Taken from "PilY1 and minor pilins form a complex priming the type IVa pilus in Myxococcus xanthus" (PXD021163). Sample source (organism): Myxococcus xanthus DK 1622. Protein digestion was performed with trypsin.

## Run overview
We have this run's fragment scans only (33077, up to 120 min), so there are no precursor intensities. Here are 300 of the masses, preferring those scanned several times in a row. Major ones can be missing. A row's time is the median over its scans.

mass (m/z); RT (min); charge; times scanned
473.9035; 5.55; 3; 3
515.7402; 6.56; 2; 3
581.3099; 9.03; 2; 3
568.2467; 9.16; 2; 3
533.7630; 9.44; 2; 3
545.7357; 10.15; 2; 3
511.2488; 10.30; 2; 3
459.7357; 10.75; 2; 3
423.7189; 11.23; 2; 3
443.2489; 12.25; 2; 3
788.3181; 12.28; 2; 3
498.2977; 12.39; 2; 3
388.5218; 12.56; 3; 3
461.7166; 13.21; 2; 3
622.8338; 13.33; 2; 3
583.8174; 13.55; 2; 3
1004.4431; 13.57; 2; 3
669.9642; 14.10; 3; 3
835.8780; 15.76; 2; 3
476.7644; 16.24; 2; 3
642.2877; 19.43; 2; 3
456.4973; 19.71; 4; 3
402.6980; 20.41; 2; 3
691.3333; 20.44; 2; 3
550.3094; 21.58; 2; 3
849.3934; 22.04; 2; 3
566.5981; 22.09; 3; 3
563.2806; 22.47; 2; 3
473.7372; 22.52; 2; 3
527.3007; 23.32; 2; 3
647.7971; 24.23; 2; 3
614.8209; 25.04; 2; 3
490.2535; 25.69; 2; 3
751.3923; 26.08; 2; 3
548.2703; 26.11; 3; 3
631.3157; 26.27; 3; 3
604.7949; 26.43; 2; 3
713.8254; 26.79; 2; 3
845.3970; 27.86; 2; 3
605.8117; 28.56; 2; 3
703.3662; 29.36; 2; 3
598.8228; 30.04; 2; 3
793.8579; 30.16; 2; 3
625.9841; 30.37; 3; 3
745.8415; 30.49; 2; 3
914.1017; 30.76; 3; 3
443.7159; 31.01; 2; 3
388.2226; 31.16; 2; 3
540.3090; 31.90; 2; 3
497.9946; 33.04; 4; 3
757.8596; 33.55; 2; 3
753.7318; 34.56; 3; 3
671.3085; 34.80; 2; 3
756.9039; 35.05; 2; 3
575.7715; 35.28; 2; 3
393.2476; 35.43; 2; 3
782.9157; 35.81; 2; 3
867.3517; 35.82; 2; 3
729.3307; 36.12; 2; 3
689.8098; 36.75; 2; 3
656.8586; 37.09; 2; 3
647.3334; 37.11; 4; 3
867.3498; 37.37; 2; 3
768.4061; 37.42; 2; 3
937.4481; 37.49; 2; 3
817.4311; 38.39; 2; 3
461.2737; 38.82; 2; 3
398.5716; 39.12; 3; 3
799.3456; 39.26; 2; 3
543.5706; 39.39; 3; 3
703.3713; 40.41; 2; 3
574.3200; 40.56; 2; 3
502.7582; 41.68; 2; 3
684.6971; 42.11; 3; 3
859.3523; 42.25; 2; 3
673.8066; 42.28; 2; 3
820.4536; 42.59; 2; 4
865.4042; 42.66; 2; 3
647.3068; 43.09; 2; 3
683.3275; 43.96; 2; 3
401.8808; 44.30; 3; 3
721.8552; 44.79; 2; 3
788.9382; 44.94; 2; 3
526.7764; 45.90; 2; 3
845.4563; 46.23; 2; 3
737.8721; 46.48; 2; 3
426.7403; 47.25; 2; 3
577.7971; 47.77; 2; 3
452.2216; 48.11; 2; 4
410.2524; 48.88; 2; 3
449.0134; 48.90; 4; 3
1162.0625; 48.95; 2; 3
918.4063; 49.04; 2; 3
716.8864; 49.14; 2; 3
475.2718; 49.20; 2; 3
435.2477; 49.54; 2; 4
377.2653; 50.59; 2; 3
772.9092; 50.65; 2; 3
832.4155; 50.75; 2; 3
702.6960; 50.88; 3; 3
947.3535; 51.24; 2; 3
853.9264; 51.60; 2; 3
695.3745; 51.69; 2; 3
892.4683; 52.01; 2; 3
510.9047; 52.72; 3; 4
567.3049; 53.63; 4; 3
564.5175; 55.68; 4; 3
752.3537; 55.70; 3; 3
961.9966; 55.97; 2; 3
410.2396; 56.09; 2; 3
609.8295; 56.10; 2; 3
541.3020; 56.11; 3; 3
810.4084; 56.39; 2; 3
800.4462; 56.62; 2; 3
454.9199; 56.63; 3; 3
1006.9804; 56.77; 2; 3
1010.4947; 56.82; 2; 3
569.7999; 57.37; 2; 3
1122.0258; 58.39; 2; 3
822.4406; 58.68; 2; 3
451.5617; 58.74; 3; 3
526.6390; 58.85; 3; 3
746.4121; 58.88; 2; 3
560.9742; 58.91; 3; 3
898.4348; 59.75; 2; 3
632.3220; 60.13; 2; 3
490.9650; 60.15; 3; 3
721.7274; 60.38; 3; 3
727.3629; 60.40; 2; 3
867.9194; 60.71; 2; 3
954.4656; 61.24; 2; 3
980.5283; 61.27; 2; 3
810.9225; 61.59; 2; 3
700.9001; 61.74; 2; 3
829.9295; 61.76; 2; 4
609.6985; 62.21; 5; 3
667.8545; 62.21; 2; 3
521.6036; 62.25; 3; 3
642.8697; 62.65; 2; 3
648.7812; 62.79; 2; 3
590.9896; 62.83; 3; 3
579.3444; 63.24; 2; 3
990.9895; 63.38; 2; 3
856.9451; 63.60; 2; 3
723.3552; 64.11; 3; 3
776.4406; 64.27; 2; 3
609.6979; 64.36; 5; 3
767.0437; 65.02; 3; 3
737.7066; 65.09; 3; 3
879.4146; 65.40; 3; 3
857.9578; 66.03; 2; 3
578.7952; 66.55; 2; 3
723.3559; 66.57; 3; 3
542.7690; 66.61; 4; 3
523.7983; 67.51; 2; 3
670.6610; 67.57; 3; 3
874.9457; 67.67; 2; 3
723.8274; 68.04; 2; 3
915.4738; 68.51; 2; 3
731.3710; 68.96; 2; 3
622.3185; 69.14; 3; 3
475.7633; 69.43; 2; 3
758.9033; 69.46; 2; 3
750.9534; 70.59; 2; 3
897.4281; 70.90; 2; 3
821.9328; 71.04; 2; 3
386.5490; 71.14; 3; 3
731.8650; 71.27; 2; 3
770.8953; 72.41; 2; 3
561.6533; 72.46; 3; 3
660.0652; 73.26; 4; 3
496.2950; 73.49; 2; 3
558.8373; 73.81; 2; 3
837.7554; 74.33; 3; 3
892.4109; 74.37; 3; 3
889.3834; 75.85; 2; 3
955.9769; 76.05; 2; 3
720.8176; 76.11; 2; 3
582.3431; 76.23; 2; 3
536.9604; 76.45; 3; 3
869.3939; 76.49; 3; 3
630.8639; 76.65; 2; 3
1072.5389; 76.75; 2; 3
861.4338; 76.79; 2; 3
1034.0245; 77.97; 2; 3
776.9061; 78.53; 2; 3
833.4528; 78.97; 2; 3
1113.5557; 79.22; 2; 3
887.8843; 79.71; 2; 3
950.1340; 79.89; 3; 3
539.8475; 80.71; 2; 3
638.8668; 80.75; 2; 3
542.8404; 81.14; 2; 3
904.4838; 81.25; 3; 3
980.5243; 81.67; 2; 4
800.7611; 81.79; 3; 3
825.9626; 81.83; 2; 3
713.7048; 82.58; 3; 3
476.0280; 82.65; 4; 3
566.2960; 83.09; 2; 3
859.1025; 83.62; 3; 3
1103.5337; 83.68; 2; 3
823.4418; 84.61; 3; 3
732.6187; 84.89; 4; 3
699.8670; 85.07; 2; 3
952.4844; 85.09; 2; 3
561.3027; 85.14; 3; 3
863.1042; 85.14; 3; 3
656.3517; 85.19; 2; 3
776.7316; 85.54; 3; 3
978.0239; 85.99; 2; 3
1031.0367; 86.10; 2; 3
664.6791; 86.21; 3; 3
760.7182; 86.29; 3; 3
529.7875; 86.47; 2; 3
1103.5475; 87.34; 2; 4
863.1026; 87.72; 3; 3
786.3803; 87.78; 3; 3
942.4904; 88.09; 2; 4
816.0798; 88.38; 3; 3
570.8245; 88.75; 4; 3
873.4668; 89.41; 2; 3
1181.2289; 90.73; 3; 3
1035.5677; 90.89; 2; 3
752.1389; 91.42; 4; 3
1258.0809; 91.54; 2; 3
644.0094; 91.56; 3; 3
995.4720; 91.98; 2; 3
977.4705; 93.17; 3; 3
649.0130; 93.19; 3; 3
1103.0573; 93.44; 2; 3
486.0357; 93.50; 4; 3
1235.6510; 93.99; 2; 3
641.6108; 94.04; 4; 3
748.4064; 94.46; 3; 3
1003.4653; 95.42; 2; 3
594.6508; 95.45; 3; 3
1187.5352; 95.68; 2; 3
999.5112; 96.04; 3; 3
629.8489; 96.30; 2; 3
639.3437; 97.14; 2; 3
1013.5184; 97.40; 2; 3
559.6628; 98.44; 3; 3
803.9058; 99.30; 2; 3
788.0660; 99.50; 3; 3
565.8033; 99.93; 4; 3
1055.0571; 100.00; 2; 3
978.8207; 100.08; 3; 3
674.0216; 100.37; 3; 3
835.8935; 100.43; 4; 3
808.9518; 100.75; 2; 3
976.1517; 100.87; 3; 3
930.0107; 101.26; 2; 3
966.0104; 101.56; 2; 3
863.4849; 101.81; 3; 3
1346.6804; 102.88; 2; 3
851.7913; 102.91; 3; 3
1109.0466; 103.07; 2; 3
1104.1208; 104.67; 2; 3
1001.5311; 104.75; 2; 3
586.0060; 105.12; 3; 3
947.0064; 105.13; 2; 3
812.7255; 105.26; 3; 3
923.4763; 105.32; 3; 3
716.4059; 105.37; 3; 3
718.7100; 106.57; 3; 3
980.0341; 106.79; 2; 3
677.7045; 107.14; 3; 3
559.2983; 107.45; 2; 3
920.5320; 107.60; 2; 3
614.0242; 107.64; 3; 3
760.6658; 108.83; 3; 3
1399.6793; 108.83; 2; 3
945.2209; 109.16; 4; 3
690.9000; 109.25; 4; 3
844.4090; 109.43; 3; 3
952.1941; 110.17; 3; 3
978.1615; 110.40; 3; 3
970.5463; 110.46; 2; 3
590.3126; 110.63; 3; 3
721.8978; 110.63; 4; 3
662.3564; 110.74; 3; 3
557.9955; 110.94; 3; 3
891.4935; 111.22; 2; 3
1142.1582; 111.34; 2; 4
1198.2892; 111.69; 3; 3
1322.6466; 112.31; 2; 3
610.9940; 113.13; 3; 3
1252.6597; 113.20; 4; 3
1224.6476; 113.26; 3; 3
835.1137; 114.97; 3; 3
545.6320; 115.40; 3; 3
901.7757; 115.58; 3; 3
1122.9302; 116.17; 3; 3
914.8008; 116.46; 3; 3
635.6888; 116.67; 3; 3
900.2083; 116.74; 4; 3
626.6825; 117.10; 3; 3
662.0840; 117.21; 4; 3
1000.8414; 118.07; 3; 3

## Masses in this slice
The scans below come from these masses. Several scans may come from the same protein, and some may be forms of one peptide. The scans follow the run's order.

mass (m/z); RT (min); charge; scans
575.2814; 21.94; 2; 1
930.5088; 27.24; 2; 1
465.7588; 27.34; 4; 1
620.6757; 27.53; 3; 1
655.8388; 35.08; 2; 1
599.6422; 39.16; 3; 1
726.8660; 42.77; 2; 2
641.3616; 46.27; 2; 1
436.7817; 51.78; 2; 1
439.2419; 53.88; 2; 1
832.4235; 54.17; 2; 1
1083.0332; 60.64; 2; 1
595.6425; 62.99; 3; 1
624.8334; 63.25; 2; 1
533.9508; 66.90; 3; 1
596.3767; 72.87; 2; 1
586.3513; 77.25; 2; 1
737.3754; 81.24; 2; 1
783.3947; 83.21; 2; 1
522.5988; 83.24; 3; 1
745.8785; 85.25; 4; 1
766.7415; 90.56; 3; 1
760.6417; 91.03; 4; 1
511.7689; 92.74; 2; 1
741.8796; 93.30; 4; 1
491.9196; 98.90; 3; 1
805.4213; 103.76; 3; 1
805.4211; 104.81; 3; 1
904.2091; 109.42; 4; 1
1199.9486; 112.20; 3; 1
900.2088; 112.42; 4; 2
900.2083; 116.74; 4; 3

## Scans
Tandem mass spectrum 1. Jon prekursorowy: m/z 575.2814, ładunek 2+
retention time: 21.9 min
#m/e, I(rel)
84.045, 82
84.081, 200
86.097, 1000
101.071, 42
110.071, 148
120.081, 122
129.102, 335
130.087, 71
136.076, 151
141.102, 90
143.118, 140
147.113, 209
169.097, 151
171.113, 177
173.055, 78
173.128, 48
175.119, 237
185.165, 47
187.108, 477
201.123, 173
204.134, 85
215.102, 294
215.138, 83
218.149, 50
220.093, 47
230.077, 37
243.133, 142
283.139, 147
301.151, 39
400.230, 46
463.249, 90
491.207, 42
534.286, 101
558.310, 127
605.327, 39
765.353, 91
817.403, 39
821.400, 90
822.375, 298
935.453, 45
Peak assignments: 84.081 = imm K-NH3, 86.097 = imm L/I, 129.102 = y1-H2O+, 130.087 = y1-NH3+, 143.118 = int IG-CO, 147.113 = y1+, 171.113 = int IG, 187.108 = a2+, 204.134 = y2+, 215.102 = b2+, 301.151 = int AATG, 463.249 = y5+, 534.286 = y6+, 605.327 = y7+, 765.353 = y8+, 822.375 = y9+, 935.453 = y10+
Assignment: DVIGC(+57.02)AATGTGK [0.99]
From: ATP-dependent RNA helicase (rhlE, Q1D9Z4)

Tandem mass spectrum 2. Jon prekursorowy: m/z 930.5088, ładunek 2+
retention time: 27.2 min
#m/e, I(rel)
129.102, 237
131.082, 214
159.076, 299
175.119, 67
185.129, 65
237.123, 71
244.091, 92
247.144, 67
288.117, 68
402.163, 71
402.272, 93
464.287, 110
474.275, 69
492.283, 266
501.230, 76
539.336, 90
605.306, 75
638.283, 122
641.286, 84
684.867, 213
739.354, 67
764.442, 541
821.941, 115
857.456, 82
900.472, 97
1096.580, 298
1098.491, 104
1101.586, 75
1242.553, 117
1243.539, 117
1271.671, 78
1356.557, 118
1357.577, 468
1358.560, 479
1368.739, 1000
Peak assignments: 129.102 = y1-H2O+, 185.129 = int AL, 402.272 = y4+, 464.287 = a4+, 474.275 = b4-H2O+, 492.283 = b4+, 539.336 = y5+, 605.306 = int PGLEAH, 684.867 = y13++, 764.442 = y7+, 821.941 = b15++, 857.456 = b16++, 1096.580 = b10+, 1101.586 = y10+, 1368.739 = y13+
Assignment: KVTYPGLEAHPQHALAK [0.99]
From: Cys/Met metabolism PLP-dependent enzyme (MXAN_2035, Q1DAQ9)

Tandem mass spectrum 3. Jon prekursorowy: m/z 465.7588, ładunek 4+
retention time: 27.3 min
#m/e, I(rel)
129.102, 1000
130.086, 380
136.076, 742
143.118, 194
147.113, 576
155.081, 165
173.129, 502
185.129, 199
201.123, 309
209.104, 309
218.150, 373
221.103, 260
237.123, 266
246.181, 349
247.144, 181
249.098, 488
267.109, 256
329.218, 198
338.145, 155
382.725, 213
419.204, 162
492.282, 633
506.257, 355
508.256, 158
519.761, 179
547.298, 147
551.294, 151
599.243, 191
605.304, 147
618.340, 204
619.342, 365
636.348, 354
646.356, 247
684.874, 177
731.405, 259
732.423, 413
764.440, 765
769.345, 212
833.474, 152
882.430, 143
The same neutral mass as scan 2, in a different charge state and at about the same time. The peaks in common include scan 2's b4+, y7+ and y13++.
Peak assignments: 129.102 = y1-H2O+, 130.086 = y1-NH3+, 136.076 = imm Y, 147.113 = y1+, 155.081 = int PG, 185.129 = int AL, 201.123 = y2-NH3+, 209.104 = int AH, 218.150 = y2+, 329.218 = b3+, 338.145 = int EAH, 382.725 = y7++, 492.282 = b4+, 547.298 = int PQHAL, 551.294 = y10++, 605.304 = int PGLEAH, 618.340 = int PQHALA, 636.348 = y12++, 646.356 = b6+, 684.874 = y13++, 764.440 = y7+
Assignment: KVTYPGLEAHPQHALAK [0.99]
From: Cys/Met metabolism PLP-dependent enzyme (MXAN_2035, Q1DAQ9)

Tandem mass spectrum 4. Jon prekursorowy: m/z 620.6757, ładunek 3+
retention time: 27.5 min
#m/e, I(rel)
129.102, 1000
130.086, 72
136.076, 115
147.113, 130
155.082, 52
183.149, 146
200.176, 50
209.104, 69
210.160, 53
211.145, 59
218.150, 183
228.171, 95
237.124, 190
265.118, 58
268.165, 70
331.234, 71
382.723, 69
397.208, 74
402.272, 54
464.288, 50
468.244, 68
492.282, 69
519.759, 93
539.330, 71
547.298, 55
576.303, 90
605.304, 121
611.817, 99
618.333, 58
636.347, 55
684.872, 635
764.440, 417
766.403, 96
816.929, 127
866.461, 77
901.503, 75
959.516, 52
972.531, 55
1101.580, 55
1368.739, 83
Same neutral mass as scan 3, in a different charge state and at about the same time. Shared peaks include scan 3's b4+, y1+, y2+, y7+, y7++, y12++ and y13++.
Peak assignments: 129.102 = y1-H2O+, 130.086 = y1-NH3+, 136.076 = imm Y, 147.113 = y1+, 155.082 = int PG, 200.176 = a2+, 209.104 = int AH, 210.160 = b2-H2O+, 211.145 = b2-NH3+, 218.150 = y2+, 228.171 = b2+, 237.124 = int TY-CO, 265.118 = int TY, 268.165 = int PGL, 331.234 = y3+, 382.723 = y7++, 397.208 = int PGLE, 402.272 = y4+, 464.288 = a4+, 468.244 = int PGLEA, 492.282 = b4+, 539.330 = y5+, 547.298 = int PQHAL, 605.304 = int PGLEAH, 618.333 = int PQHALA, 636.347 = y12++, 684.872 = y13++, 764.440 = y7+, 766.403 = y14++, 816.929 = y15++, 866.461 = y16++, 901.503 = y8+, 959.516 = b9+, 972.531 = y9+, 1101.580 = y10+, 1368.739 = y13+
Assignment: KVTYPGLEAHPQHALAK [0.99]
From: Cys/Met metabolism PLP-dependent enzyme (MXAN_2035, Q1DAQ9)

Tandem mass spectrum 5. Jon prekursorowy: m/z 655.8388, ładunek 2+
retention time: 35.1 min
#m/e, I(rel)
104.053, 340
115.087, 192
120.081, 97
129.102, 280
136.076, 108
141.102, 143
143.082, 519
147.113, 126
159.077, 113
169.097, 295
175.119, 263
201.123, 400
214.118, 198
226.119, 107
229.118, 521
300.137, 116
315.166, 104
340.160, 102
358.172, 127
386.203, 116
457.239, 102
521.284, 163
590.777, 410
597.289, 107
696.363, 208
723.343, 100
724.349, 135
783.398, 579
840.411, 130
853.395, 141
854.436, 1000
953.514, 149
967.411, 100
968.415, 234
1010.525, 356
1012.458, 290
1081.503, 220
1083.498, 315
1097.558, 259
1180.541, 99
Peak assignments: 115.087 = a2+, 120.081 = imm F, 143.082 = b2+, 159.077 = int AS, 175.119 = y1+, 214.118 = b3+, 315.166 = int ASGV, 340.160 = b5-H2O+, 358.172 = b5+, 457.239 = b6+, 696.363 = y6+, 783.398 = y7+, 854.436 = y8+, 1010.525 = y10+, 1097.558 = y11+
Assignment: AAASGVASTFATTR [0.99]
From: ATP-dependent RNA helicase (rhlE, Q1D9Z4)

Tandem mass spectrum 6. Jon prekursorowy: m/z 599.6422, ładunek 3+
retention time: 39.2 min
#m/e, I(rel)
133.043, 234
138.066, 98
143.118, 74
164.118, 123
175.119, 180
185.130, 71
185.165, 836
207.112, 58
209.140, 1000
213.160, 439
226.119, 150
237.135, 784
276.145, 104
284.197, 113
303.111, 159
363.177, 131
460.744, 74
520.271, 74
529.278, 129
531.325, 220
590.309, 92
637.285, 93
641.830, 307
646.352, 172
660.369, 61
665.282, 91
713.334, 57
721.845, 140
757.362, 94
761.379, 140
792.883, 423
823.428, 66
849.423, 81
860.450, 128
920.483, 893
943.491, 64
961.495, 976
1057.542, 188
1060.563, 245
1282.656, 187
Peak assignments: 133.043 = imm C(cam), 175.119 = y1+, 185.130 = int LA, 185.165 = a2+, 213.160 = b2+, 226.119 = int PQ, 284.197 = b3+, 303.111 = int AAC(+57.02), 363.177 = int PQH, 460.744 = y8++, 520.271 = y9-H2O++, 529.278 = y9++, 641.830 = y11++, 660.369 = y6+, 713.334 = y12-NH3++, 721.845 = y12++, 757.362 = y13++, 792.883 = y14++, 823.428 = y7+, 849.423 = y15++, 920.483 = y8+, 1057.542 = y9+, 1282.656 = y11+
Assignment: VLAAC(+57.02)PQHPYATELAR [0.99]
From: Membrane protein (MXAN_0775, Q1DE82)

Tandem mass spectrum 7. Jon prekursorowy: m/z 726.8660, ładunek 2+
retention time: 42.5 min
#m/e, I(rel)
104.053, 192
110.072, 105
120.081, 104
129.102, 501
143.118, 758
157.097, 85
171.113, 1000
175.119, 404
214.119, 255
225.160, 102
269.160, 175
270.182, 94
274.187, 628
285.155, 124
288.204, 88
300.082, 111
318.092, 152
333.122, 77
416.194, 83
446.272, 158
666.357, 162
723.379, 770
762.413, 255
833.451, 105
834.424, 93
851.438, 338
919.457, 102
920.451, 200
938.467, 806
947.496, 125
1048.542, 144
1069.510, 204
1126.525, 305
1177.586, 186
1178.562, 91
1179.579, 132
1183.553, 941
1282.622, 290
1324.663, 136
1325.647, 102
Peak assignments: 104.053 = imm M, 129.102 = int VG-CO, 143.118 = a2+, 157.097 = int VG, 171.113 = b2+, 175.119 = y1+, 214.119 = int VGG, 270.182 = b3+, 288.204 = y2+, 333.122 = int GGMS, 446.272 = y4+, 666.357 = y6+, 723.379 = y7+, 851.438 = y8+, 920.451 = y9-H2O+, 938.467 = y9+, 1069.510 = y10+, 1126.525 = y11+, 1183.553 = y12+, 1282.622 = y13+
Assignment: AVVGGMSQGGYSALR [0.99]
From: Hydrolase, alpha/beta fold family (MXAN_1375, Q1DCJ1)

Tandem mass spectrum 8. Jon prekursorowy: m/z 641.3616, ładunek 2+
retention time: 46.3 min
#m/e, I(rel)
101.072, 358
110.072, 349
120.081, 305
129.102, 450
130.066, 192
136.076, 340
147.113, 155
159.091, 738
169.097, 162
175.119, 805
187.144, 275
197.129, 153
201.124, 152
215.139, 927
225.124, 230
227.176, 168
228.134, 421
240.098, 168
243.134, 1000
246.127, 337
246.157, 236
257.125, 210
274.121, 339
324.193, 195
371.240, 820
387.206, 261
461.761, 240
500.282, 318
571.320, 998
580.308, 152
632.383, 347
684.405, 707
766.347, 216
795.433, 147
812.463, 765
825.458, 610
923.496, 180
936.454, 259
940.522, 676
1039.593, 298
Peak assignments: 101.072 = imm Q, 175.119 = y1+, 197.129 = int PV, 215.139 = a2+, 225.124 = b2-H2O+, 228.134 = int VQ, 243.134 = b2+, 257.125 = int QQ, 324.193 = b3-H2O+, 371.240 = y3+, 461.761 = y8-H2O++, 500.282 = y4+, 571.320 = y5+, 580.308 = b5-H2O+, 684.405 = y6+, 795.433 = y7-NH3+, 812.463 = y7+, 923.496 = y8-NH3+, 940.522 = y8+, 1039.593 = y9+
Assignment: ELVQQIAEPVR [0.99]
From: ATP-dependent RNA helicase (rhlE, Q1D9Z4)

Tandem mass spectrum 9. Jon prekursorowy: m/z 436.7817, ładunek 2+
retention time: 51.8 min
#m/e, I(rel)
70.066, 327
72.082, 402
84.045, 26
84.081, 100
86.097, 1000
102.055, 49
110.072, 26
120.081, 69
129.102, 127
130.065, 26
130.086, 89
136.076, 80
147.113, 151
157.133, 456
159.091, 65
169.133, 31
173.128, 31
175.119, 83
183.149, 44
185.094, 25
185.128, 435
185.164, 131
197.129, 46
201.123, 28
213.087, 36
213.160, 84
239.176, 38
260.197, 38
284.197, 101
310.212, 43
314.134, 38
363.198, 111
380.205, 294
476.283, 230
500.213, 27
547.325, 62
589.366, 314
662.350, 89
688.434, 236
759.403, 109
Peak assignments: 72.082 = imm V, 86.097 = imm L/I, 157.133 = a2+, 173.128 = int LS-CO, 175.119 = y1+, 185.128 = b2+, 185.164 = int LV-CO, 201.123 = int LS, 213.160 = int LV, 284.197 = b3+, 363.198 = y3+, 476.283 = y4+, 589.366 = y5+, 688.434 = y6+
Assignment: ALVLLSTR [0.99]
From: Hydrolase, alpha/beta fold family (MXAN_1375, Q1DCJ1)

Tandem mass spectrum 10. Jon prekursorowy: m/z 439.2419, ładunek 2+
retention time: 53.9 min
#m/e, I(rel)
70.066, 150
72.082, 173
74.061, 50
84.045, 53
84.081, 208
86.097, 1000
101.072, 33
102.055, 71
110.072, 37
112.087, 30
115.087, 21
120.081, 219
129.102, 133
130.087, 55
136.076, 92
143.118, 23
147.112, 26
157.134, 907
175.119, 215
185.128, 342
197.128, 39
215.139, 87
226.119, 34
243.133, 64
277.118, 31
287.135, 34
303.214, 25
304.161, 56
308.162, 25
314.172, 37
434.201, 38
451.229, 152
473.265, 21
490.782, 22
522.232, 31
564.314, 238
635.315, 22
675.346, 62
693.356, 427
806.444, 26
Peak assignments: 84.045 = imm E-H2O, 86.097 = imm L/I, 102.055 = imm E, 112.087 = imm R-NH3, 120.081 = imm F, 157.134 = a2+, 175.119 = y1+, 185.128 = b2+, 215.139 = int LE-CO, 243.133 = int LE, 277.118 = int FE, 287.135 = y2-NH3+, 304.161 = y2+, 314.172 = b3+, 434.201 = y3-NH3+, 451.229 = y3+, 564.314 = y4+, 675.346 = y5-H2O+, 693.356 = y5+, 806.444 = y6+
Assignment: ALELFER [0.99]
From: Membrane protein (MXAN_0775, Q1DE82)

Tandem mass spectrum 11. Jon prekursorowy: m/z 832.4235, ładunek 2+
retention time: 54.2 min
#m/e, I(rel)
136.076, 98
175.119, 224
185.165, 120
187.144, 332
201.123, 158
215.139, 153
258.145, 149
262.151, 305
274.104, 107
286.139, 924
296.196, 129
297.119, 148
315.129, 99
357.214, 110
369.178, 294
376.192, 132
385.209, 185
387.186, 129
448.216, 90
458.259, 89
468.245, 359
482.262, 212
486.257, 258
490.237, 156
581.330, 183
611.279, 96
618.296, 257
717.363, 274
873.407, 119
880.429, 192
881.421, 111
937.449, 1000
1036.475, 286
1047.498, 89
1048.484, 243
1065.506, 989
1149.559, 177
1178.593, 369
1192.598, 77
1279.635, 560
Peak assignments: 136.076 = imm Y, 175.119 = y1+, 187.144 = int TI-CO, 201.123 = int VT, 215.139 = int TI, 258.145 = a3+, 262.151 = y2+, 286.139 = b3+, 357.214 = a4+, 376.192 = y3+, 385.209 = b4+, 458.259 = a5+, 468.245 = b5-H2O+, 486.257 = b5+, 490.237 = y4+, 581.330 = b6-H2O+, 618.296 = y5+, 717.363 = y6+, 880.429 = y7+, 937.449 = y8+, 1047.498 = y9-H2O+, 1048.484 = y9-NH3+, 1065.506 = y9+, 1178.593 = y10+, 1279.635 = y11+
Assignment: GDIVTIQGYVQNNSR [0.99]
From: Uncharacterized protein (MXAN_2595, Q1D959)
Further peaks fit a co-eluting peptide: EGQEAIYYVYGESR, 2+, precursor 832.38. Ions: 315.129 = b3+, 448.216 = y4+, 611.279 = y5+, 873.407 = y7+, 1036.475 = y8+, 1149.559 = y9+

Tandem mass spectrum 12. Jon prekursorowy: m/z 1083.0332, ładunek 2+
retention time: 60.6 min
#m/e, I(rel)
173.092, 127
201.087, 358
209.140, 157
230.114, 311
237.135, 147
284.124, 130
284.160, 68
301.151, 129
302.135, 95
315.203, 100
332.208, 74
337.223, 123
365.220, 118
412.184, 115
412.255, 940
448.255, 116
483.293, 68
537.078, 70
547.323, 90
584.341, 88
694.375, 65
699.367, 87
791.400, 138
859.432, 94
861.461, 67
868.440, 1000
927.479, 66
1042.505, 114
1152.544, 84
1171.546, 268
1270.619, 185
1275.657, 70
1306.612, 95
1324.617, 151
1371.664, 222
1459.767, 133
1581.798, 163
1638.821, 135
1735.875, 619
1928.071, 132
Peak assignments: 173.092 = a2+, 201.087 = b2+, 230.114 = int TQ, 284.124 = b3-H2O+, 302.135 = b3+, 315.203 = y3+, 365.220 = int PGPL, 412.184 = b4-H2O+, 412.255 = y4+, 483.293 = y5+, 584.341 = y6+, 699.367 = y7+, 791.400 = y15++, 859.432 = y17-H2O++, 868.440 = y17++, 927.479 = y9+, 1042.505 = y10+, 1171.546 = y11+, 1270.619 = y12+, 1371.664 = y13+, 1581.798 = y15+, 1638.821 = y16+, 1735.875 = y17+
Assignment: AETQPGPLTVEDLDDTAPPAK [0.99]
From: Uncharacterized protein (MXAN_2344, Q1D9V9)

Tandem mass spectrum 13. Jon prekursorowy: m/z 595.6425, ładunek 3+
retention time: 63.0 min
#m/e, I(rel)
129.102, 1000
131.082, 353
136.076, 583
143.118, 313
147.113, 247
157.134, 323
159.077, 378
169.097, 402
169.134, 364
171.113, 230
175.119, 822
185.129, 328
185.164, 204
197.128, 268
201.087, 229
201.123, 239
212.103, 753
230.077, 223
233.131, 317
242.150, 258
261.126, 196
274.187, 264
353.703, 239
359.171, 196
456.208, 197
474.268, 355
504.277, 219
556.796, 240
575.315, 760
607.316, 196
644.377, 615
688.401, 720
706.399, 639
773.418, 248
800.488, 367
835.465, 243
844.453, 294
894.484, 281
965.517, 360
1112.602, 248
Peak assignments: 175.119 = y1+, 353.703 = y6++, 359.171 = int PNF, 556.796 = y10++, 607.316 = y11++, 706.399 = y6+, 894.484 = y8+, 965.517 = y9+
Assignment: GGVPNFTFASTPHSPLR [0.90]
From: Membrane protein (MXAN_2599, Q1D955)

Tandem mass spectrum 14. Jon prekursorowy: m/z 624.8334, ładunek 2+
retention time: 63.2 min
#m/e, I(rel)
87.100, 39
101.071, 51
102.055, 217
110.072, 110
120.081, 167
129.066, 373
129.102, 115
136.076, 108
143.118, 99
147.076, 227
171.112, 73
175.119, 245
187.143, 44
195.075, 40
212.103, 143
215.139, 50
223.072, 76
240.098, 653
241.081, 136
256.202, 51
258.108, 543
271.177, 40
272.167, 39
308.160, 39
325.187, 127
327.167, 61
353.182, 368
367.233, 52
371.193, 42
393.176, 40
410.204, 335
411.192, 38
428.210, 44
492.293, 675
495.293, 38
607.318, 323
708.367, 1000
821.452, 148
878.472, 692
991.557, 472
Peak assignments: 101.071 = imm Q, 102.055 = a1+, 120.081 = imm F, 143.118 = int LG-CO, 171.112 = int LG, 175.119 = y1+, 187.143 = int IT-CO, 215.139 = int IT, 240.098 = b2-H2O+, 241.081 = b2-NH3+, 258.108 = b2+, 271.177 = y2-NH3+, 353.182 = b3-H2O+, 371.193 = b3+, 410.204 = b4-H2O+, 411.192 = b4-NH3+, 428.210 = b4+, 492.293 = y4+, 607.318 = y5+, 708.367 = y6+, 821.452 = y7+, 878.472 = y8+, 991.557 = y9+
Assignment: EQLGITDGFIR [0.99]
From: Cys/Met metabolism PLP-dependent enzyme (MXAN_2035, Q1DAQ9)

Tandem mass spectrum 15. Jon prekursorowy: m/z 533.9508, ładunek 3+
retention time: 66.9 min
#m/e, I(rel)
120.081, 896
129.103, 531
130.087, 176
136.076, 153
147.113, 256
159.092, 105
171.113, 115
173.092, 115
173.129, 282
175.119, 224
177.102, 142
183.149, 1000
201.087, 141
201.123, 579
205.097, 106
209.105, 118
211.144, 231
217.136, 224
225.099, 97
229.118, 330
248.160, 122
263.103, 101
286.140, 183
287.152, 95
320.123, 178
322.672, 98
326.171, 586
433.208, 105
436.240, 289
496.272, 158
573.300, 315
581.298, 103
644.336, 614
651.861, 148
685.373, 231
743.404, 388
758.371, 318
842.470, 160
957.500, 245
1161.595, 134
Peak assignments: 120.081 = imm F, 129.103 = y1-H2O+, 130.087 = y1-NH3+, 147.113 = y1+, 171.113 = int LG, 177.102 = int GF-CO, 183.149 = a2+, 201.123 = int LD-CO, 205.097 = int GF, 209.105 = int AH, 211.144 = b2+, 225.099 = int HS, 229.118 = int LD, 248.160 = y2+, 263.103 = int FD, 286.140 = int DLG, 287.152 = y5++, 320.123 = int GFD, 322.672 = y6++, 326.171 = b3+, 433.208 = int DLGF, 436.240 = y4+, 496.272 = b5+, 573.300 = y5+, 581.298 = y11++, 644.336 = y6+, 743.404 = y7+, 758.371 = b7+, 842.470 = y8+, 957.500 = y9+, 1161.595 = y11+
Assignment: PLDLGFDVVAHSTTK [0.99]
From: Cys/Met metabolism PLP-dependent enzyme (MXAN_2035, Q1DAQ9)

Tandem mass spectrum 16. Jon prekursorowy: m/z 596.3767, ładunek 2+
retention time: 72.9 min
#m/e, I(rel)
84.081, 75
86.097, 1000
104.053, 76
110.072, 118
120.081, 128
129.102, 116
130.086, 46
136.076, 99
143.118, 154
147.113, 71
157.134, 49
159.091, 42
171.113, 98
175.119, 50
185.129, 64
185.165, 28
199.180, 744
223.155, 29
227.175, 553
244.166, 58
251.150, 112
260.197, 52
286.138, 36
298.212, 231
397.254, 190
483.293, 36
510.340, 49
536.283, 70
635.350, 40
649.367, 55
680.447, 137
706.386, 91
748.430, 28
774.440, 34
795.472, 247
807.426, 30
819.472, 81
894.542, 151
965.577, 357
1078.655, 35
Peak assignments: 84.081 = imm K-NH3, 86.097 = imm L/I, 110.072 = imm H, 129.102 = y1-H2O+, 130.086 = y1-NH3+, 143.118 = int AV-CO, 147.113 = y1+, 157.134 = int LA-CO, 171.113 = int AV, 185.129 = int LA, 199.180 = a2+, 223.155 = int IH-CO, 227.175 = b2+, 251.150 = int IH, 260.197 = y2+, 286.138 = int AVD, 298.212 = b3+, 397.254 = y3+, 483.293 = y9++, 510.340 = y4+, 680.447 = y6+, 795.472 = y7+, 894.542 = y8+, 965.577 = y9+, 1078.655 = y10+
Assignment: LLAVDGLIHIK [0.99]
From: Uncharacterized protein (MXAN_1453, Q1DCB3)

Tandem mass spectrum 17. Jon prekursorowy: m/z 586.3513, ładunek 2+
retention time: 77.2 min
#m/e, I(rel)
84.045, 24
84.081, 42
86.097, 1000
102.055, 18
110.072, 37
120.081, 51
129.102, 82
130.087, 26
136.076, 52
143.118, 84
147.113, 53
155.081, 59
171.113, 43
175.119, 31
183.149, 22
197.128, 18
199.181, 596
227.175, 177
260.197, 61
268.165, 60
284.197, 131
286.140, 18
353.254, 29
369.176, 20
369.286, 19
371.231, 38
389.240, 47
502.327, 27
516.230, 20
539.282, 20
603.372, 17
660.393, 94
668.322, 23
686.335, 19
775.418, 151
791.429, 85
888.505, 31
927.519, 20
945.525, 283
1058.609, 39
Peak assignments: 84.045 = imm E-H2O, 84.081 = imm K-NH3, 86.097 = imm L/I, 102.055 = imm E, 129.102 = y1-H2O+, 130.087 = y1-NH3+, 143.118 = int LG-CO, 147.113 = y1+, 171.113 = int LG, 199.181 = a2+, 227.175 = b2+, 260.197 = y2+, 284.197 = b3+, 286.140 = int GLD, 371.231 = y3-H2O+, 389.240 = y3+, 502.327 = y4+, 603.372 = y5+, 660.393 = y6+, 775.418 = y7+, 888.505 = y8+, 927.519 = y9-H2O+, 945.525 = y9+, 1058.609 = y10+
Assignment: LLGLDGTIELK [0.99]
From: Uncharacterized protein (MXAN_2344, Q1D9V9)

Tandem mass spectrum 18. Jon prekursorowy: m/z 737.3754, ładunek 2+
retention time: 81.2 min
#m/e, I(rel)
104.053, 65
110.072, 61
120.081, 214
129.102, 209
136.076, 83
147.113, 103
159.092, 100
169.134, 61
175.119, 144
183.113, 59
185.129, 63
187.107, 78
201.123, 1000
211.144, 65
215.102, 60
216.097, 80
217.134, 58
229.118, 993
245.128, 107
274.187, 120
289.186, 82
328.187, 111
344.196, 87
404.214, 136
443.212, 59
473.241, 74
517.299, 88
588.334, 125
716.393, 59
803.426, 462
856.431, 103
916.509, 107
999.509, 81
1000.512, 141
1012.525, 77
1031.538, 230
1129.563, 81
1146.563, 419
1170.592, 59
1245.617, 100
Peak assignments: 129.102 = y1-H2O+, 147.113 = y1+, 185.129 = int AL, 187.107 = int VD-CO, 201.123 = a2+, 215.102 = int VD, 216.097 = int SQ, 229.118 = b2+, 289.186 = y3+, 328.187 = b3+, 404.214 = y4+, 443.212 = b4+, 517.299 = y5+, 588.334 = y6+, 716.393 = y7+, 803.426 = y8+, 916.509 = y9+, 1031.538 = y10+, 1146.563 = y11+
Assignment: DLVDDLSQALDAAK [0.99]
From: Cys/Met metabolism PLP-dependent enzyme (MXAN_2035, Q1DAQ9)

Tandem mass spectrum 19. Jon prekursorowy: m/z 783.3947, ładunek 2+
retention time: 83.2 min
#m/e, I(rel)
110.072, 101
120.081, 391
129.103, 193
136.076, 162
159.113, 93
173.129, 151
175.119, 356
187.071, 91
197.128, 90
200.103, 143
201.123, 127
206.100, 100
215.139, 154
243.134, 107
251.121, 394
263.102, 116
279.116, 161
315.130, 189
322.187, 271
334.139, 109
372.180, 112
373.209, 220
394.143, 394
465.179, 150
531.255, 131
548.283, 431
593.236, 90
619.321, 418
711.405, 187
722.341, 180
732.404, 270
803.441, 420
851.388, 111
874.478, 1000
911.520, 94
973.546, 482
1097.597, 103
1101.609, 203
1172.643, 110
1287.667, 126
Peak assignments: 120.081 = imm F, 175.119 = y1+, 187.071 = int DA, 200.103 = int AQ, 251.121 = a2+, 263.102 = int FD, 279.116 = b2+, 315.130 = int DAQ, 322.187 = y2+, 334.139 = int FDA, 394.143 = b3+, 465.179 = b4+, 531.255 = y4-NH3+, 548.283 = y4+, 593.236 = b5+, 619.321 = y5+, 732.404 = y6+, 803.441 = y7+, 874.478 = y8+, 973.546 = y9+, 1101.609 = y10+, 1172.643 = y11+, 1287.667 = y12+
Assignment: MFDAQVAALAPEFR [0.99]
From: Hydrolase, alpha/beta fold family (MXAN_1375, Q1DCJ1)

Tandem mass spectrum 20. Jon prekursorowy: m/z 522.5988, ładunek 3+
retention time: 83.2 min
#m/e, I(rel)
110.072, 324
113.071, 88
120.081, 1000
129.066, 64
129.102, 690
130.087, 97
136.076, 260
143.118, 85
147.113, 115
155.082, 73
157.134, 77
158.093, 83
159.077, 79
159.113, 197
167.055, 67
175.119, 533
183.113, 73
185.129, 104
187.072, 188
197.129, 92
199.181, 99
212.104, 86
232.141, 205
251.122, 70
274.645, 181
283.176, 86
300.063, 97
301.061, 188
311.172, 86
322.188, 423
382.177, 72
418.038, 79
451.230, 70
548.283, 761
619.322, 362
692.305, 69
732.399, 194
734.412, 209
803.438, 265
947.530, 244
Same neutral mass as scan 19, at another charge and at about the same time. Recurring here: that scan's y1+, y2+, y4+, y5+, y6+ and y7+.
Peak assignments: 120.081 = imm F, 157.134 = int AL-CO, 158.093 = y1-NH3+, 159.077 = int DA-CO, 175.119 = y1+, 185.129 = int AL, 187.072 = int DA, 251.122 = a2+, 274.645 = y4++, 322.188 = y2+, 451.230 = y3+, 548.283 = y4+, 619.322 = y5+, 692.305 = b6+, 732.399 = y6+, 803.438 = y7+
Assignment: MFDAQVAALAPEFR [0.99]
From: Hydrolase, alpha/beta fold family (MXAN_1375, Q1DCJ1)

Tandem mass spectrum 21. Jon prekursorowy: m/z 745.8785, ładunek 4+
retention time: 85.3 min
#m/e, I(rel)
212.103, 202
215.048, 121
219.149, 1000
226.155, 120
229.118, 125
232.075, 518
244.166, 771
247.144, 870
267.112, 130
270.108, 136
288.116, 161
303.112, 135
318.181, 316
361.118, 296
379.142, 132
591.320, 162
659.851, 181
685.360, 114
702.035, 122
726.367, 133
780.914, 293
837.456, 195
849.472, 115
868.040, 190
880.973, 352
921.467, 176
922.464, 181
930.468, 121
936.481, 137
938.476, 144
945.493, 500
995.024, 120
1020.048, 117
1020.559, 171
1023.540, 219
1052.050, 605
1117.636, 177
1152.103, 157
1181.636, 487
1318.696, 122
Peak assignments: 219.149 = a2+, 226.155 = y2-H2O+, 229.118 = int VE, 232.075 = int AC(+57.02), 244.166 = y2+, 247.144 = b2+, 303.112 = int AC(+57.02)A, 318.181 = b3+, 361.118 = int C(+57.02)AE, 379.142 = int FAC(+57.02), 591.320 = y11++, 659.851 = y12++, 780.914 = y14++, 837.456 = y15++, 880.973 = y16++, 936.481 = y17-H2O++, 945.493 = y17++, 995.024 = y18++, 1020.048 = y20-CH4SO++, 1023.540 = y19++, 1052.050 = y20++, 1117.636 = y11-CH4SO+, 1152.103 = y22++, 1181.636 = y11+, 1318.696 = y12+
Assignment: VFAC(+57.02)AESLGGVESLIEHPAIM(+15.99)THASIPK [0.90]
From: Cys/Met metabolism PLP-dependent enzyme (MXAN_2035, Q1DAQ9)

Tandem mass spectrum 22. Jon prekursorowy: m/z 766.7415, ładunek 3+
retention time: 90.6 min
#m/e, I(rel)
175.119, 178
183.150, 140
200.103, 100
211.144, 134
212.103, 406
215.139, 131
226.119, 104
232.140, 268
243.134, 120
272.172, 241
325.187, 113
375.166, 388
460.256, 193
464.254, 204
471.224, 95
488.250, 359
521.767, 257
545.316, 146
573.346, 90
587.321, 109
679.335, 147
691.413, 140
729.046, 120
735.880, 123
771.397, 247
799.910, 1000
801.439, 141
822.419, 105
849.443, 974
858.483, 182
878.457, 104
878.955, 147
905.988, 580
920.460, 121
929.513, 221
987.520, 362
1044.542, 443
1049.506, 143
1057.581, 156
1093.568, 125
Peak assignments: 175.119 = y1+, 183.150 = a2+, 211.144 = b2+, 212.103 = int PN, 215.139 = int EL-CO, 232.140 = y2+, 243.134 = int EL, 325.187 = b3+, 375.166 = int PNY, 460.256 = a4+, 464.254 = y8++, 471.224 = b4-NH3+, 488.250 = b4+, 521.767 = y9++, 587.321 = int PNYLV, 679.335 = y12++, 729.046 = y20+++, 735.880 = y13++, 771.397 = y7+, 799.910 = y15++, 849.443 = y16++, 905.988 = y17++, 987.520 = y18++, 1044.542 = y19++
Assignment: LPNYLVGALLSDDRPELAEGR [0.99]
From: Uncharacterized protein (MXAN_2344, Q1D9V9)

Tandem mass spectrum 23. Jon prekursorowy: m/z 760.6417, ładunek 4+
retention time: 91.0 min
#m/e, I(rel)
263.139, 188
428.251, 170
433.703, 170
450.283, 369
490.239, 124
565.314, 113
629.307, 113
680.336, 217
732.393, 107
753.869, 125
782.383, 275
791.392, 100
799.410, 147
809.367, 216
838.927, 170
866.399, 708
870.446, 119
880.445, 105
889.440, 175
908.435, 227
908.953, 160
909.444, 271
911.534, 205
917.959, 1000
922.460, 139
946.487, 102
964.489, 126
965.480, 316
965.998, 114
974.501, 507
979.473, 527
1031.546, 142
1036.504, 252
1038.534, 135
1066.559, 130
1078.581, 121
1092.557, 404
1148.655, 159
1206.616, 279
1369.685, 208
Peak assignments: 428.251 = b4+, 433.703 = y7++, 450.283 = y3+, 490.239 = b9++, 565.314 = y4+, 680.336 = y5+, 753.869 = y13++, 782.383 = y14++, 838.927 = y15++, 866.399 = y7+, 880.445 = y16-H2O++, 889.440 = y16++, 908.435 = b8+, 908.953 = b17-NH3++, 909.444 = y17-NH3++, 917.959 = y17++, 974.501 = y18++, 979.473 = b9+, 1036.504 = y9+, 1066.559 = y20++, 1078.581 = b21-H2O++, 1092.557 = b10+, 1206.616 = y11+, 1369.685 = y12+
Assignment: GLKEYSTEALLGTLGHYGIAVGEDDFRK [0.99]
From: Uncharacterized protein (MXAN_1453, Q1DCB3)

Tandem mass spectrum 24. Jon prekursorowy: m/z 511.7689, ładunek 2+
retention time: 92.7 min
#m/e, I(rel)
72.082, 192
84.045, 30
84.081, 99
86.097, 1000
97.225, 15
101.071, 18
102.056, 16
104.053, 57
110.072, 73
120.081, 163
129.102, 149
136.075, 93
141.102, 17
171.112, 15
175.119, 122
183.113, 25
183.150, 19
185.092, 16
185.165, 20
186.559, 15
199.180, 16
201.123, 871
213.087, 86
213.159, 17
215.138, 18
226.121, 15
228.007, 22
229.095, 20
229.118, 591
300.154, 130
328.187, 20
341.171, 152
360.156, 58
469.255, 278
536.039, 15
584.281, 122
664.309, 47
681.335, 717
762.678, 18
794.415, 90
Peak assignments: 86.097 = imm L/I, 120.081 = imm F, 175.119 = y1+, 185.092 = int PD-CO, 201.123 = a2+, 213.087 = int PD, 229.118 = b2+, 341.171 = y5++, 360.156 = int PDF, 469.255 = y3+, 584.281 = y4+, 664.309 = y5-NH3+, 681.335 = y5+, 794.415 = y6+
Assignment: DLLPDFFR [0.99]
From: Uncharacterized protein (MXAN_2344, Q1D9V9)

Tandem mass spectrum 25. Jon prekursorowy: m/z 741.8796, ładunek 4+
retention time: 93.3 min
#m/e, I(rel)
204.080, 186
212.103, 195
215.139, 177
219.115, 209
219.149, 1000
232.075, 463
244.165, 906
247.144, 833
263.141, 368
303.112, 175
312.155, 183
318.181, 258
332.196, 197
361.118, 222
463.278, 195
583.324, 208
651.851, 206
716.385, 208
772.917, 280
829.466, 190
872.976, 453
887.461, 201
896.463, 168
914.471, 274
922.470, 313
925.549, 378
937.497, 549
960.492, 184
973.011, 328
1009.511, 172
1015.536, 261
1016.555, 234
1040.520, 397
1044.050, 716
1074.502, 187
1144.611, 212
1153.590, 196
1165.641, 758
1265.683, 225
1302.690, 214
Against scan 21, this peptide measures about 16.00 Da lighter. Shared peaks include that scan's b2+, b3+ and y2+. Moved by the same mass, divided by the ion's charge: that scan's y11+ to 1165.641, y11++ to 583.324, y12+ to 1302.690, y12++ to 651.851, y14++ to 772.917.
Peak assignments: 204.080 = int AC(+57.02)-CO, 219.115 = int FA, 219.149 = a2+, 232.075 = int AC(+57.02), 244.165 = y2+, 247.144 = b2+, 303.112 = int AC(+57.02)A, 318.181 = b3+, 361.118 = int C(+57.02)AE, 583.324 = y11++, 651.851 = y12++, 772.917 = y14++, 829.466 = y15++, 872.976 = y16++, 937.497 = y17++, 1015.536 = y19++, 1044.050 = y20++, 1165.641 = y11+, 1302.690 = y12+
Assignment: VFAC(+57.02)AESLGGVESLIEHPAIMTHASIPK [0.90]
From: Cys/Met metabolism PLP-dependent enzyme (MXAN_2035, Q1DAQ9)

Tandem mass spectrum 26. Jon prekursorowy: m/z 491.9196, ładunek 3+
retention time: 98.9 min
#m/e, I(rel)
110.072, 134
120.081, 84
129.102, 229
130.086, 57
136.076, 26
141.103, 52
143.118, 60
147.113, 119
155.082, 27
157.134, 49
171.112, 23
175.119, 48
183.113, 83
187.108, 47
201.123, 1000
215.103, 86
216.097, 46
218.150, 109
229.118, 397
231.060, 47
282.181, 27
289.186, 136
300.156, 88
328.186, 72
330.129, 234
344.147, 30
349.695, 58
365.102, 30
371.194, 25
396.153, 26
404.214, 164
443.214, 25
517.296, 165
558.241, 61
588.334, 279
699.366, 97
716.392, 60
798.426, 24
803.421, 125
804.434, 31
The same neutral mass as scan 18, in a different charge state, but 18 min later. Recurring here: that scan's b4+, y1+, y3+, y4+, y5+, y6+, y7+ and y8+.
Peak assignments: 129.102 = y1-H2O+, 130.086 = y1-NH3+, 147.113 = y1+, 187.108 = int VD-CO, 201.123 = a2+, 215.103 = int VD, 216.097 = int SQ, 218.150 = y2+, 229.118 = b2+, 231.060 = int DD, 289.186 = y3+, 300.156 = int ALD, 328.186 = b3+, 330.129 = int VDD, 344.147 = int DDL, 349.695 = y7-H2O++, 371.194 = int ALDA, 404.214 = y4+, 443.214 = b4+, 517.296 = y5+, 558.241 = b5+, 588.334 = y6+, 699.366 = y7-NH3+, 716.392 = y7+, 803.421 = y8+
Assignment: DLVDDLSQALDAAK [0.99]
From: Cys/Met metabolism PLP-dependent enzyme (MXAN_2035, Q1DAQ9)

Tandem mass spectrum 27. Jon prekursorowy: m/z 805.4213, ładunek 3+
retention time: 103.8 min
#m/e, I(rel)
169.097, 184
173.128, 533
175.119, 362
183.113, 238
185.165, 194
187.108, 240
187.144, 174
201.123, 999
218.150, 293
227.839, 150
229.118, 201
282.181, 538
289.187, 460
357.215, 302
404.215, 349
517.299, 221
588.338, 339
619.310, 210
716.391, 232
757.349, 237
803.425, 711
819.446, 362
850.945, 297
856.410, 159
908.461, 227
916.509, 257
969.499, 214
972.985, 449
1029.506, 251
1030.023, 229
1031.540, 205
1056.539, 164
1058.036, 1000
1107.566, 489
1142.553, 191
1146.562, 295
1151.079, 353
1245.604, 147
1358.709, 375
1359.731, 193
Against scan 26, this peptide measures about 940.51 Da heavier. Recurring here: scan 26's y2+, y3+, y4+, y5+, y6+, y7+ and y8+.
Peak assignments: 169.097 = int SV-H2O, 173.128 = a2+, 183.113 = b2-H2O+, 187.108 = int SV, 201.123 = b2+, 218.150 = y2+, 229.118 = int DL, 282.181 = b3-H2O+, 289.187 = y3+, 357.215 = b4+, 404.215 = y4+, 517.299 = y5+, 588.338 = y6+, 716.391 = y7+, 803.425 = y8+, 850.945 = y16++, 908.461 = y17++, 916.509 = y9+, 972.985 = y18++, 1029.506 = y19++, 1031.540 = y10+, 1056.539 = b10+, 1058.036 = y20++, 1107.566 = y21++, 1142.553 = y22-NH3++, 1146.562 = y11+, 1151.079 = y22++, 1358.709 = y13+
Assignment: LSVGIEDARDLVDDLSQALDAAK [0.99]
From: Cys/Met metabolism PLP-dependent enzyme (MXAN_2035, Q1DAQ9)

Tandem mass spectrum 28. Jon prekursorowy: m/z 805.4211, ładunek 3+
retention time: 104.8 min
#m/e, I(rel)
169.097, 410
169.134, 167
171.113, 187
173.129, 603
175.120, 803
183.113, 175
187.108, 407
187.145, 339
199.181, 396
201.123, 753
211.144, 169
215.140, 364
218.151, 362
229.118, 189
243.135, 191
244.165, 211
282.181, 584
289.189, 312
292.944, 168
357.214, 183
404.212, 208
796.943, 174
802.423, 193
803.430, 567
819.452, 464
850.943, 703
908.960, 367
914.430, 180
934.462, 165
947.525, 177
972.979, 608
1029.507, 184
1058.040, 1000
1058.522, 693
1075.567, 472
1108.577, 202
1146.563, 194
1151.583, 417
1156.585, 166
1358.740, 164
Same precursor as scan 27. Shared peaks include scan 27's y4+, y8+, y11+, y13+, y16++, y18++, y19++ and y20++.
Peak assignments: 169.097 = int SV-H2O, 171.113 = int GI, 173.129 = a2+, 183.113 = b2-H2O+, 187.108 = int SV, 201.123 = b2+, 215.140 = int IE-CO, 218.151 = y2+, 229.118 = int DL, 243.135 = int IE, 282.181 = b3-H2O+, 289.189 = y3+, 357.214 = b4+, 404.212 = y4+, 803.430 = y8+, 850.943 = y16++, 972.979 = y18++, 1029.507 = y19++, 1058.040 = y20++, 1146.563 = y11+, 1151.583 = b11-H2O+, 1358.740 = y13+
Assignment: LSVGIEDARDLVDDLSQALDAAK [0.99]
From: Cys/Met metabolism PLP-dependent enzyme (MXAN_2035, Q1DAQ9)

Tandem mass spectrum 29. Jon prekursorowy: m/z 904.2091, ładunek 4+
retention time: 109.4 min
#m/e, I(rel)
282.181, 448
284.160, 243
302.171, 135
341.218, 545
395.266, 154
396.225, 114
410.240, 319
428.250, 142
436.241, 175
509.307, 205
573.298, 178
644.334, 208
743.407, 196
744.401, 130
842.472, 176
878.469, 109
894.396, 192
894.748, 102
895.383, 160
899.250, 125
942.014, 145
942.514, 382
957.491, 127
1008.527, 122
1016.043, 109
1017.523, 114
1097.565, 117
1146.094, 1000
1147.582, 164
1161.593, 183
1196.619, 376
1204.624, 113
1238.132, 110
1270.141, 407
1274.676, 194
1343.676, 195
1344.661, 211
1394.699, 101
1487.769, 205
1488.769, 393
Relative to scan 15, the neutral mass is about 2013.98 Da heavier. Recurring here: scan 15's y4+, y5+, y6+, y7+, y8+, y9+ and y11+.
Peak assignments: 341.218 = b3+, 410.240 = b4-H2O+, 428.250 = b4+, 436.241 = y4+, 509.307 = b5-H2O+, 573.298 = y5+, 644.334 = y6+, 743.407 = y7+, 842.472 = y8+, 878.469 = y16++, 942.514 = y17++, 957.491 = y9+, 1016.043 = y18++, 1097.565 = y19++, 1146.094 = y20++, 1161.593 = y11+, 1196.619 = y21++, 1238.132 = y22-CH4SO++, 1270.141 = y22++, 1274.676 = y12+, 1343.676 = y23++
Assignment: NILSVADNTFM(+15.99)TPYFQRPLDLGFDVVAHSTTK [0.99]
From: Cys/Met metabolism PLP-dependent enzyme (MXAN_2035, Q1DAQ9)

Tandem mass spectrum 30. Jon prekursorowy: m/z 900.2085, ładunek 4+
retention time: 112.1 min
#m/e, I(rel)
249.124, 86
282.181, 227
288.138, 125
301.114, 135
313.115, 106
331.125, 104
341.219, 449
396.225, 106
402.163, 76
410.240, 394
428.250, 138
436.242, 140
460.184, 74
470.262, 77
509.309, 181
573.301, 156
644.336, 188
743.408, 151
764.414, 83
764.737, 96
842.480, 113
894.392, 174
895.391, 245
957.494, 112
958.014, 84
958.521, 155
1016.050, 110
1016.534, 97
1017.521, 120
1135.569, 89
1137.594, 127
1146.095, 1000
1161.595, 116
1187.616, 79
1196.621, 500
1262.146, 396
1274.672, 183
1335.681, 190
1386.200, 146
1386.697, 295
Relative to scan 29, the neutral mass is about 16.00 Da lighter. Recurring here: that scan's y7+, y8+, y9+, y11+, y12+, y18++, y20++ and y21++. Moved by the same mass, divided by the ion's charge: that scan's y22++ to 1262.146, y23++ to 1335.681.
Peak assignments: 249.124 = int TF, 301.114 = int ADN, 313.115 = int DNT-H2O, 331.125 = int DNT, 341.219 = b3+, 402.163 = int ADNT, 410.240 = b4-H2O+, 428.250 = b4+, 436.242 = y4+, 509.309 = b5-H2O+, 573.301 = y5+, 644.336 = y6+, 743.408 = y7+, 764.414 = y20+++, 842.480 = y8+, 957.494 = y9+, 1016.050 = y18++, 1137.594 = y20-NH3++, 1146.095 = y20++, 1161.595 = y11+, 1187.616 = y21-H2O++, 1196.621 = y21++, 1262.146 = y22++, 1274.672 = y12+, 1335.681 = y23++, 1386.200 = y24++, 1386.697 = b13-H2O+
Assignment: NILSVADNTFMTPYFQRPLDLGFDVVAHSTTK [0.99]
From: Cys/Met metabolism PLP-dependent enzyme (MXAN_2035, Q1DAQ9)

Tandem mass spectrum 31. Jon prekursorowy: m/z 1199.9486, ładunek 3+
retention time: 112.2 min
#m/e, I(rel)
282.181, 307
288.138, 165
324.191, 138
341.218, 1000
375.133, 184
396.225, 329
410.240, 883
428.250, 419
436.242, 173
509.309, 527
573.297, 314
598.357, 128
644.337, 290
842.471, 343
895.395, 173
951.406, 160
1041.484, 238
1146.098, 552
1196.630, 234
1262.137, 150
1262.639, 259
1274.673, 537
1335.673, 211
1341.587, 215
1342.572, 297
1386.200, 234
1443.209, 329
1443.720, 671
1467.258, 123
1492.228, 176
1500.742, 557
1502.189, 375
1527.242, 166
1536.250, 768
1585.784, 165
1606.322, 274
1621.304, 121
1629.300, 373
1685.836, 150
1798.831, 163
The same neutral mass as scan 30, in a different charge state and at about the same time. Recurring here: that scan's y6+, y8+, y12+, y20++, y21++, y22++, y23++ and y24++.
Peak assignments: 324.191 = b3-NH3+, 341.218 = b3+, 410.240 = b4-H2O+, 428.250 = b4+, 436.242 = y4+, 509.309 = b5-H2O+, 573.297 = y5+, 598.357 = b6+, 644.337 = y6+, 842.471 = y8+, 1146.098 = y20++, 1196.630 = y21++, 1262.137 = y22++, 1262.639 = y22++ M+1, 1274.673 = y12+, 1335.673 = y23++, 1386.200 = y24++, 1443.209 = y25++, 1443.720 = y25++ M+1, 1492.228 = y26-NH3++, 1500.742 = y26++, 1527.242 = y27-H2O++, 1536.250 = y27++, 1585.784 = y28++, 1629.300 = y29++, 1685.836 = y30++
Assignment: NILSVADNTFMTPYFQRPLDLGFDVVAHSTTK [0.90]
From: Cys/Met metabolism PLP-dependent enzyme (MXAN_2035, Q1DAQ9)

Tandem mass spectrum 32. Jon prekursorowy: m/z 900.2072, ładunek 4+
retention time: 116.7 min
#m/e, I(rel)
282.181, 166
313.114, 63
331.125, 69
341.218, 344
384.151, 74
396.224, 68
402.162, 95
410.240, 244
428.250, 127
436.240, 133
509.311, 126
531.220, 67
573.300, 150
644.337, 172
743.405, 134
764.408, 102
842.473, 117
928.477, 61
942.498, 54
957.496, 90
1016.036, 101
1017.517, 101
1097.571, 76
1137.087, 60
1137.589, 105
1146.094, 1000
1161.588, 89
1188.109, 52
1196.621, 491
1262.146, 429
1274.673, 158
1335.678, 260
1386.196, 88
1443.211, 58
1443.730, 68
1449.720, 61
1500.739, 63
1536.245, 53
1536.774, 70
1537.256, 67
Same precursor as scan 30, but 5 min later. The peaks in common include that scan's y12+, y18++, y20++, y20+++, y21++, y22++, y23++ and y24++.
Peak assignments: 313.114 = int DNT-H2O, 331.125 = int DNT, 341.218 = b3+, 402.162 = int ADNT, 410.240 = b4-H2O+, 428.250 = b4+, 436.240 = y4+, 509.311 = b5-H2O+, 573.300 = y5+, 644.337 = y6+, 743.405 = y7+, 764.408 = y20+++, 842.473 = y8+, 928.477 = b9+, 942.498 = y17++, 957.496 = y9+, 1016.036 = y18++, 1097.571 = y19++, 1137.087 = y20-H2O++, 1137.589 = y20-NH3++, 1146.094 = y20++, 1161.588 = y11+, 1188.109 = y21-NH3++, 1196.621 = y21++, 1262.146 = y22++, 1274.673 = y12+, 1335.678 = y23++, 1386.196 = y24++, 1443.211 = y25++, 1500.739 = y26++, 1536.245 = y27++
Assignment: NILSVADNTFMTPYFQRPLDLGFDVVAHSTTK [0.99]
From: Cys/Met metabolism PLP-dependent enzyme (MXAN_2035, Q1DAQ9)

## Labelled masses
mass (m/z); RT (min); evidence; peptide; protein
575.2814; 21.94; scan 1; DVIGC(+57.02)AATGTGK; rhlE
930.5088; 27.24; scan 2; KVTYPGLEAHPQHALAK; Cys/Met metabolism PLP-dependent enzyme (Q1DAQ9)
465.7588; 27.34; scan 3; KVTYPGLEAHPQHALAK; Cys/Met metabolism PLP-dependent enzyme (Q1DAQ9)
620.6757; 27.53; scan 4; KVTYPGLEAHPQHALAK; Cys/Met metabolism PLP-dependent enzyme (Q1DAQ9)
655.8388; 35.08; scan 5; AAASGVASTFATTR; rhlE
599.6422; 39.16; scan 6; VLAAC(+57.02)PQHPYATELAR; Membrane protein (Q1DE82)
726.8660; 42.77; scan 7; AVVGGMSQGGYSALR; Hydrolase, alpha/beta fold family (Q1DCJ1)
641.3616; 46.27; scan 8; ELVQQIAEPVR; rhlE
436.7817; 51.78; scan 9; ALVLLSTR; Hydrolase, alpha/beta fold family (Q1DCJ1)
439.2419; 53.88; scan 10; ALELFER; Membrane protein (Q1DE82)
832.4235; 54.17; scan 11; GDIVTIQGYVQNNSR; Uncharacterized protein (Q1D959)
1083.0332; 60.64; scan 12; AETQPGPLTVEDLDDTAPPAK; Uncharacterized protein (Q1D9V9)
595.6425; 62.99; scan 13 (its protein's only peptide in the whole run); GGVPNFTFASTPHSPLR; Membrane protein (Q1D955) (rests on one peptide)
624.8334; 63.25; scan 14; EQLGITDGFIR; Cys/Met metabolism PLP-dependent enzyme (Q1DAQ9)
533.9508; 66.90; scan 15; PLDLGFDVVAHSTTK; Cys/Met metabolism PLP-dependent enzyme (Q1DAQ9)
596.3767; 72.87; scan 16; LLAVDGLIHIK; Uncharacterized protein (Q1DCB3)
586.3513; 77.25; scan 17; LLGLDGTIELK; Uncharacterized protein (Q1D9V9)
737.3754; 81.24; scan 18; DLVDDLSQALDAAK; Cys/Met metabolism PLP-dependent enzyme (Q1DAQ9)
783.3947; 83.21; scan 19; MFDAQVAALAPEFR; Hydrolase, alpha/beta fold family (Q1DCJ1)
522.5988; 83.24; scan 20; MFDAQVAALAPEFR; Hydrolase, alpha/beta fold family (Q1DCJ1)
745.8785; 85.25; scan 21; VFAC(+57.02)AESLGGVESLIEHPAIM(+15.99)THASIPK; Cys/Met metabolism PLP-dependent enzyme (Q1DAQ9)
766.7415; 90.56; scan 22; LPNYLVGALLSDDRPELAEGR; Uncharacterized protein (Q1D9V9)
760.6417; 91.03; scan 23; GLKEYSTEALLGTLGHYGIAVGEDDFRK; Uncharacterized protein (Q1DCB3)
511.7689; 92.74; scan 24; DLLPDFFR; Uncharacterized protein (Q1D9V9)
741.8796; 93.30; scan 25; VFAC(+57.02)AESLGGVESLIEHPAIMTHASIPK; Cys/Met metabolism PLP-dependent enzyme (Q1DAQ9)
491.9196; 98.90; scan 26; DLVDDLSQALDAAK; Cys/Met metabolism PLP-dependent enzyme (Q1DAQ9)
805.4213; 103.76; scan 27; LSVGIEDARDLVDDLSQALDAAK; Cys/Met metabolism PLP-dependent enzyme (Q1DAQ9)
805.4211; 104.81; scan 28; LSVGIEDARDLVDDLSQALDAAK; Cys/Met metabolism PLP-dependent enzyme (Q1DAQ9)
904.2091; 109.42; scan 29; NILSVADNTFM(+15.99)TPYFQRPLDLGFDVVAHSTTK; Cys/Met metabolism PLP-dependent enzyme (Q1DAQ9)
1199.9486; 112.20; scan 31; NILSVADNTFMTPYFQRPLDLGFDVVAHSTTK; Cys/Met metabolism PLP-dependent enzyme (Q1DAQ9)
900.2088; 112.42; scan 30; NILSVADNTFMTPYFQRPLDLGFDVVAHSTTK; Cys/Met metabolism PLP-dependent enzyme (Q1DAQ9)
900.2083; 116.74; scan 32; NILSVADNTFMTPYFQRPLDLGFDVVAHSTTK; Cys/Met metabolism PLP-dependent enzyme (Q1DAQ9)

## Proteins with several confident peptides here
- Scans 1, 5 and 8: 3 peptides of ATP-dependent RNA helicase (rhlE, Q1D9Z4). These scans cover residues 42-53, 81-91 and 333-346 of its 418 residues.
- Scans 2, 3, 4, 14, 15, 18, 21, 25, 26, 27, 28, 29, 30, 31 and 32: 7 peptides of Cys/Met metabolism PLP-dependent enzyme (MXAN_2035, Q1DAQ9). These scans cover residues 164-195, 271-287, 317-344 and 348-381 of its 381 residues.
- Scans 6 and 10: 2 peptides of Membrane protein (MXAN_0775, Q1DE82). These scans cover residues 82-104 of its 386 residues.
- Scans 7, 9, 19 and 20: 3 peptides of Hydrolase, alpha/beta fold family (MXAN_1375, Q1DCJ1). These scans cover residues 41-54, 94-108 and 119-126 of its 267 residues.
- Scans 12, 17, 22 and 24: 4 peptides of Uncharacterized protein (MXAN_2344, Q1D9V9). These scans cover residues 14-21, 69-89, 203-223 and 258-268 of its 364 residues.
- Scans 16 and 23: 2 peptides of Uncharacterized protein (MXAN_1453, Q1DCB3). These scans cover residues 28-55 and 236-246 of its 317 residues.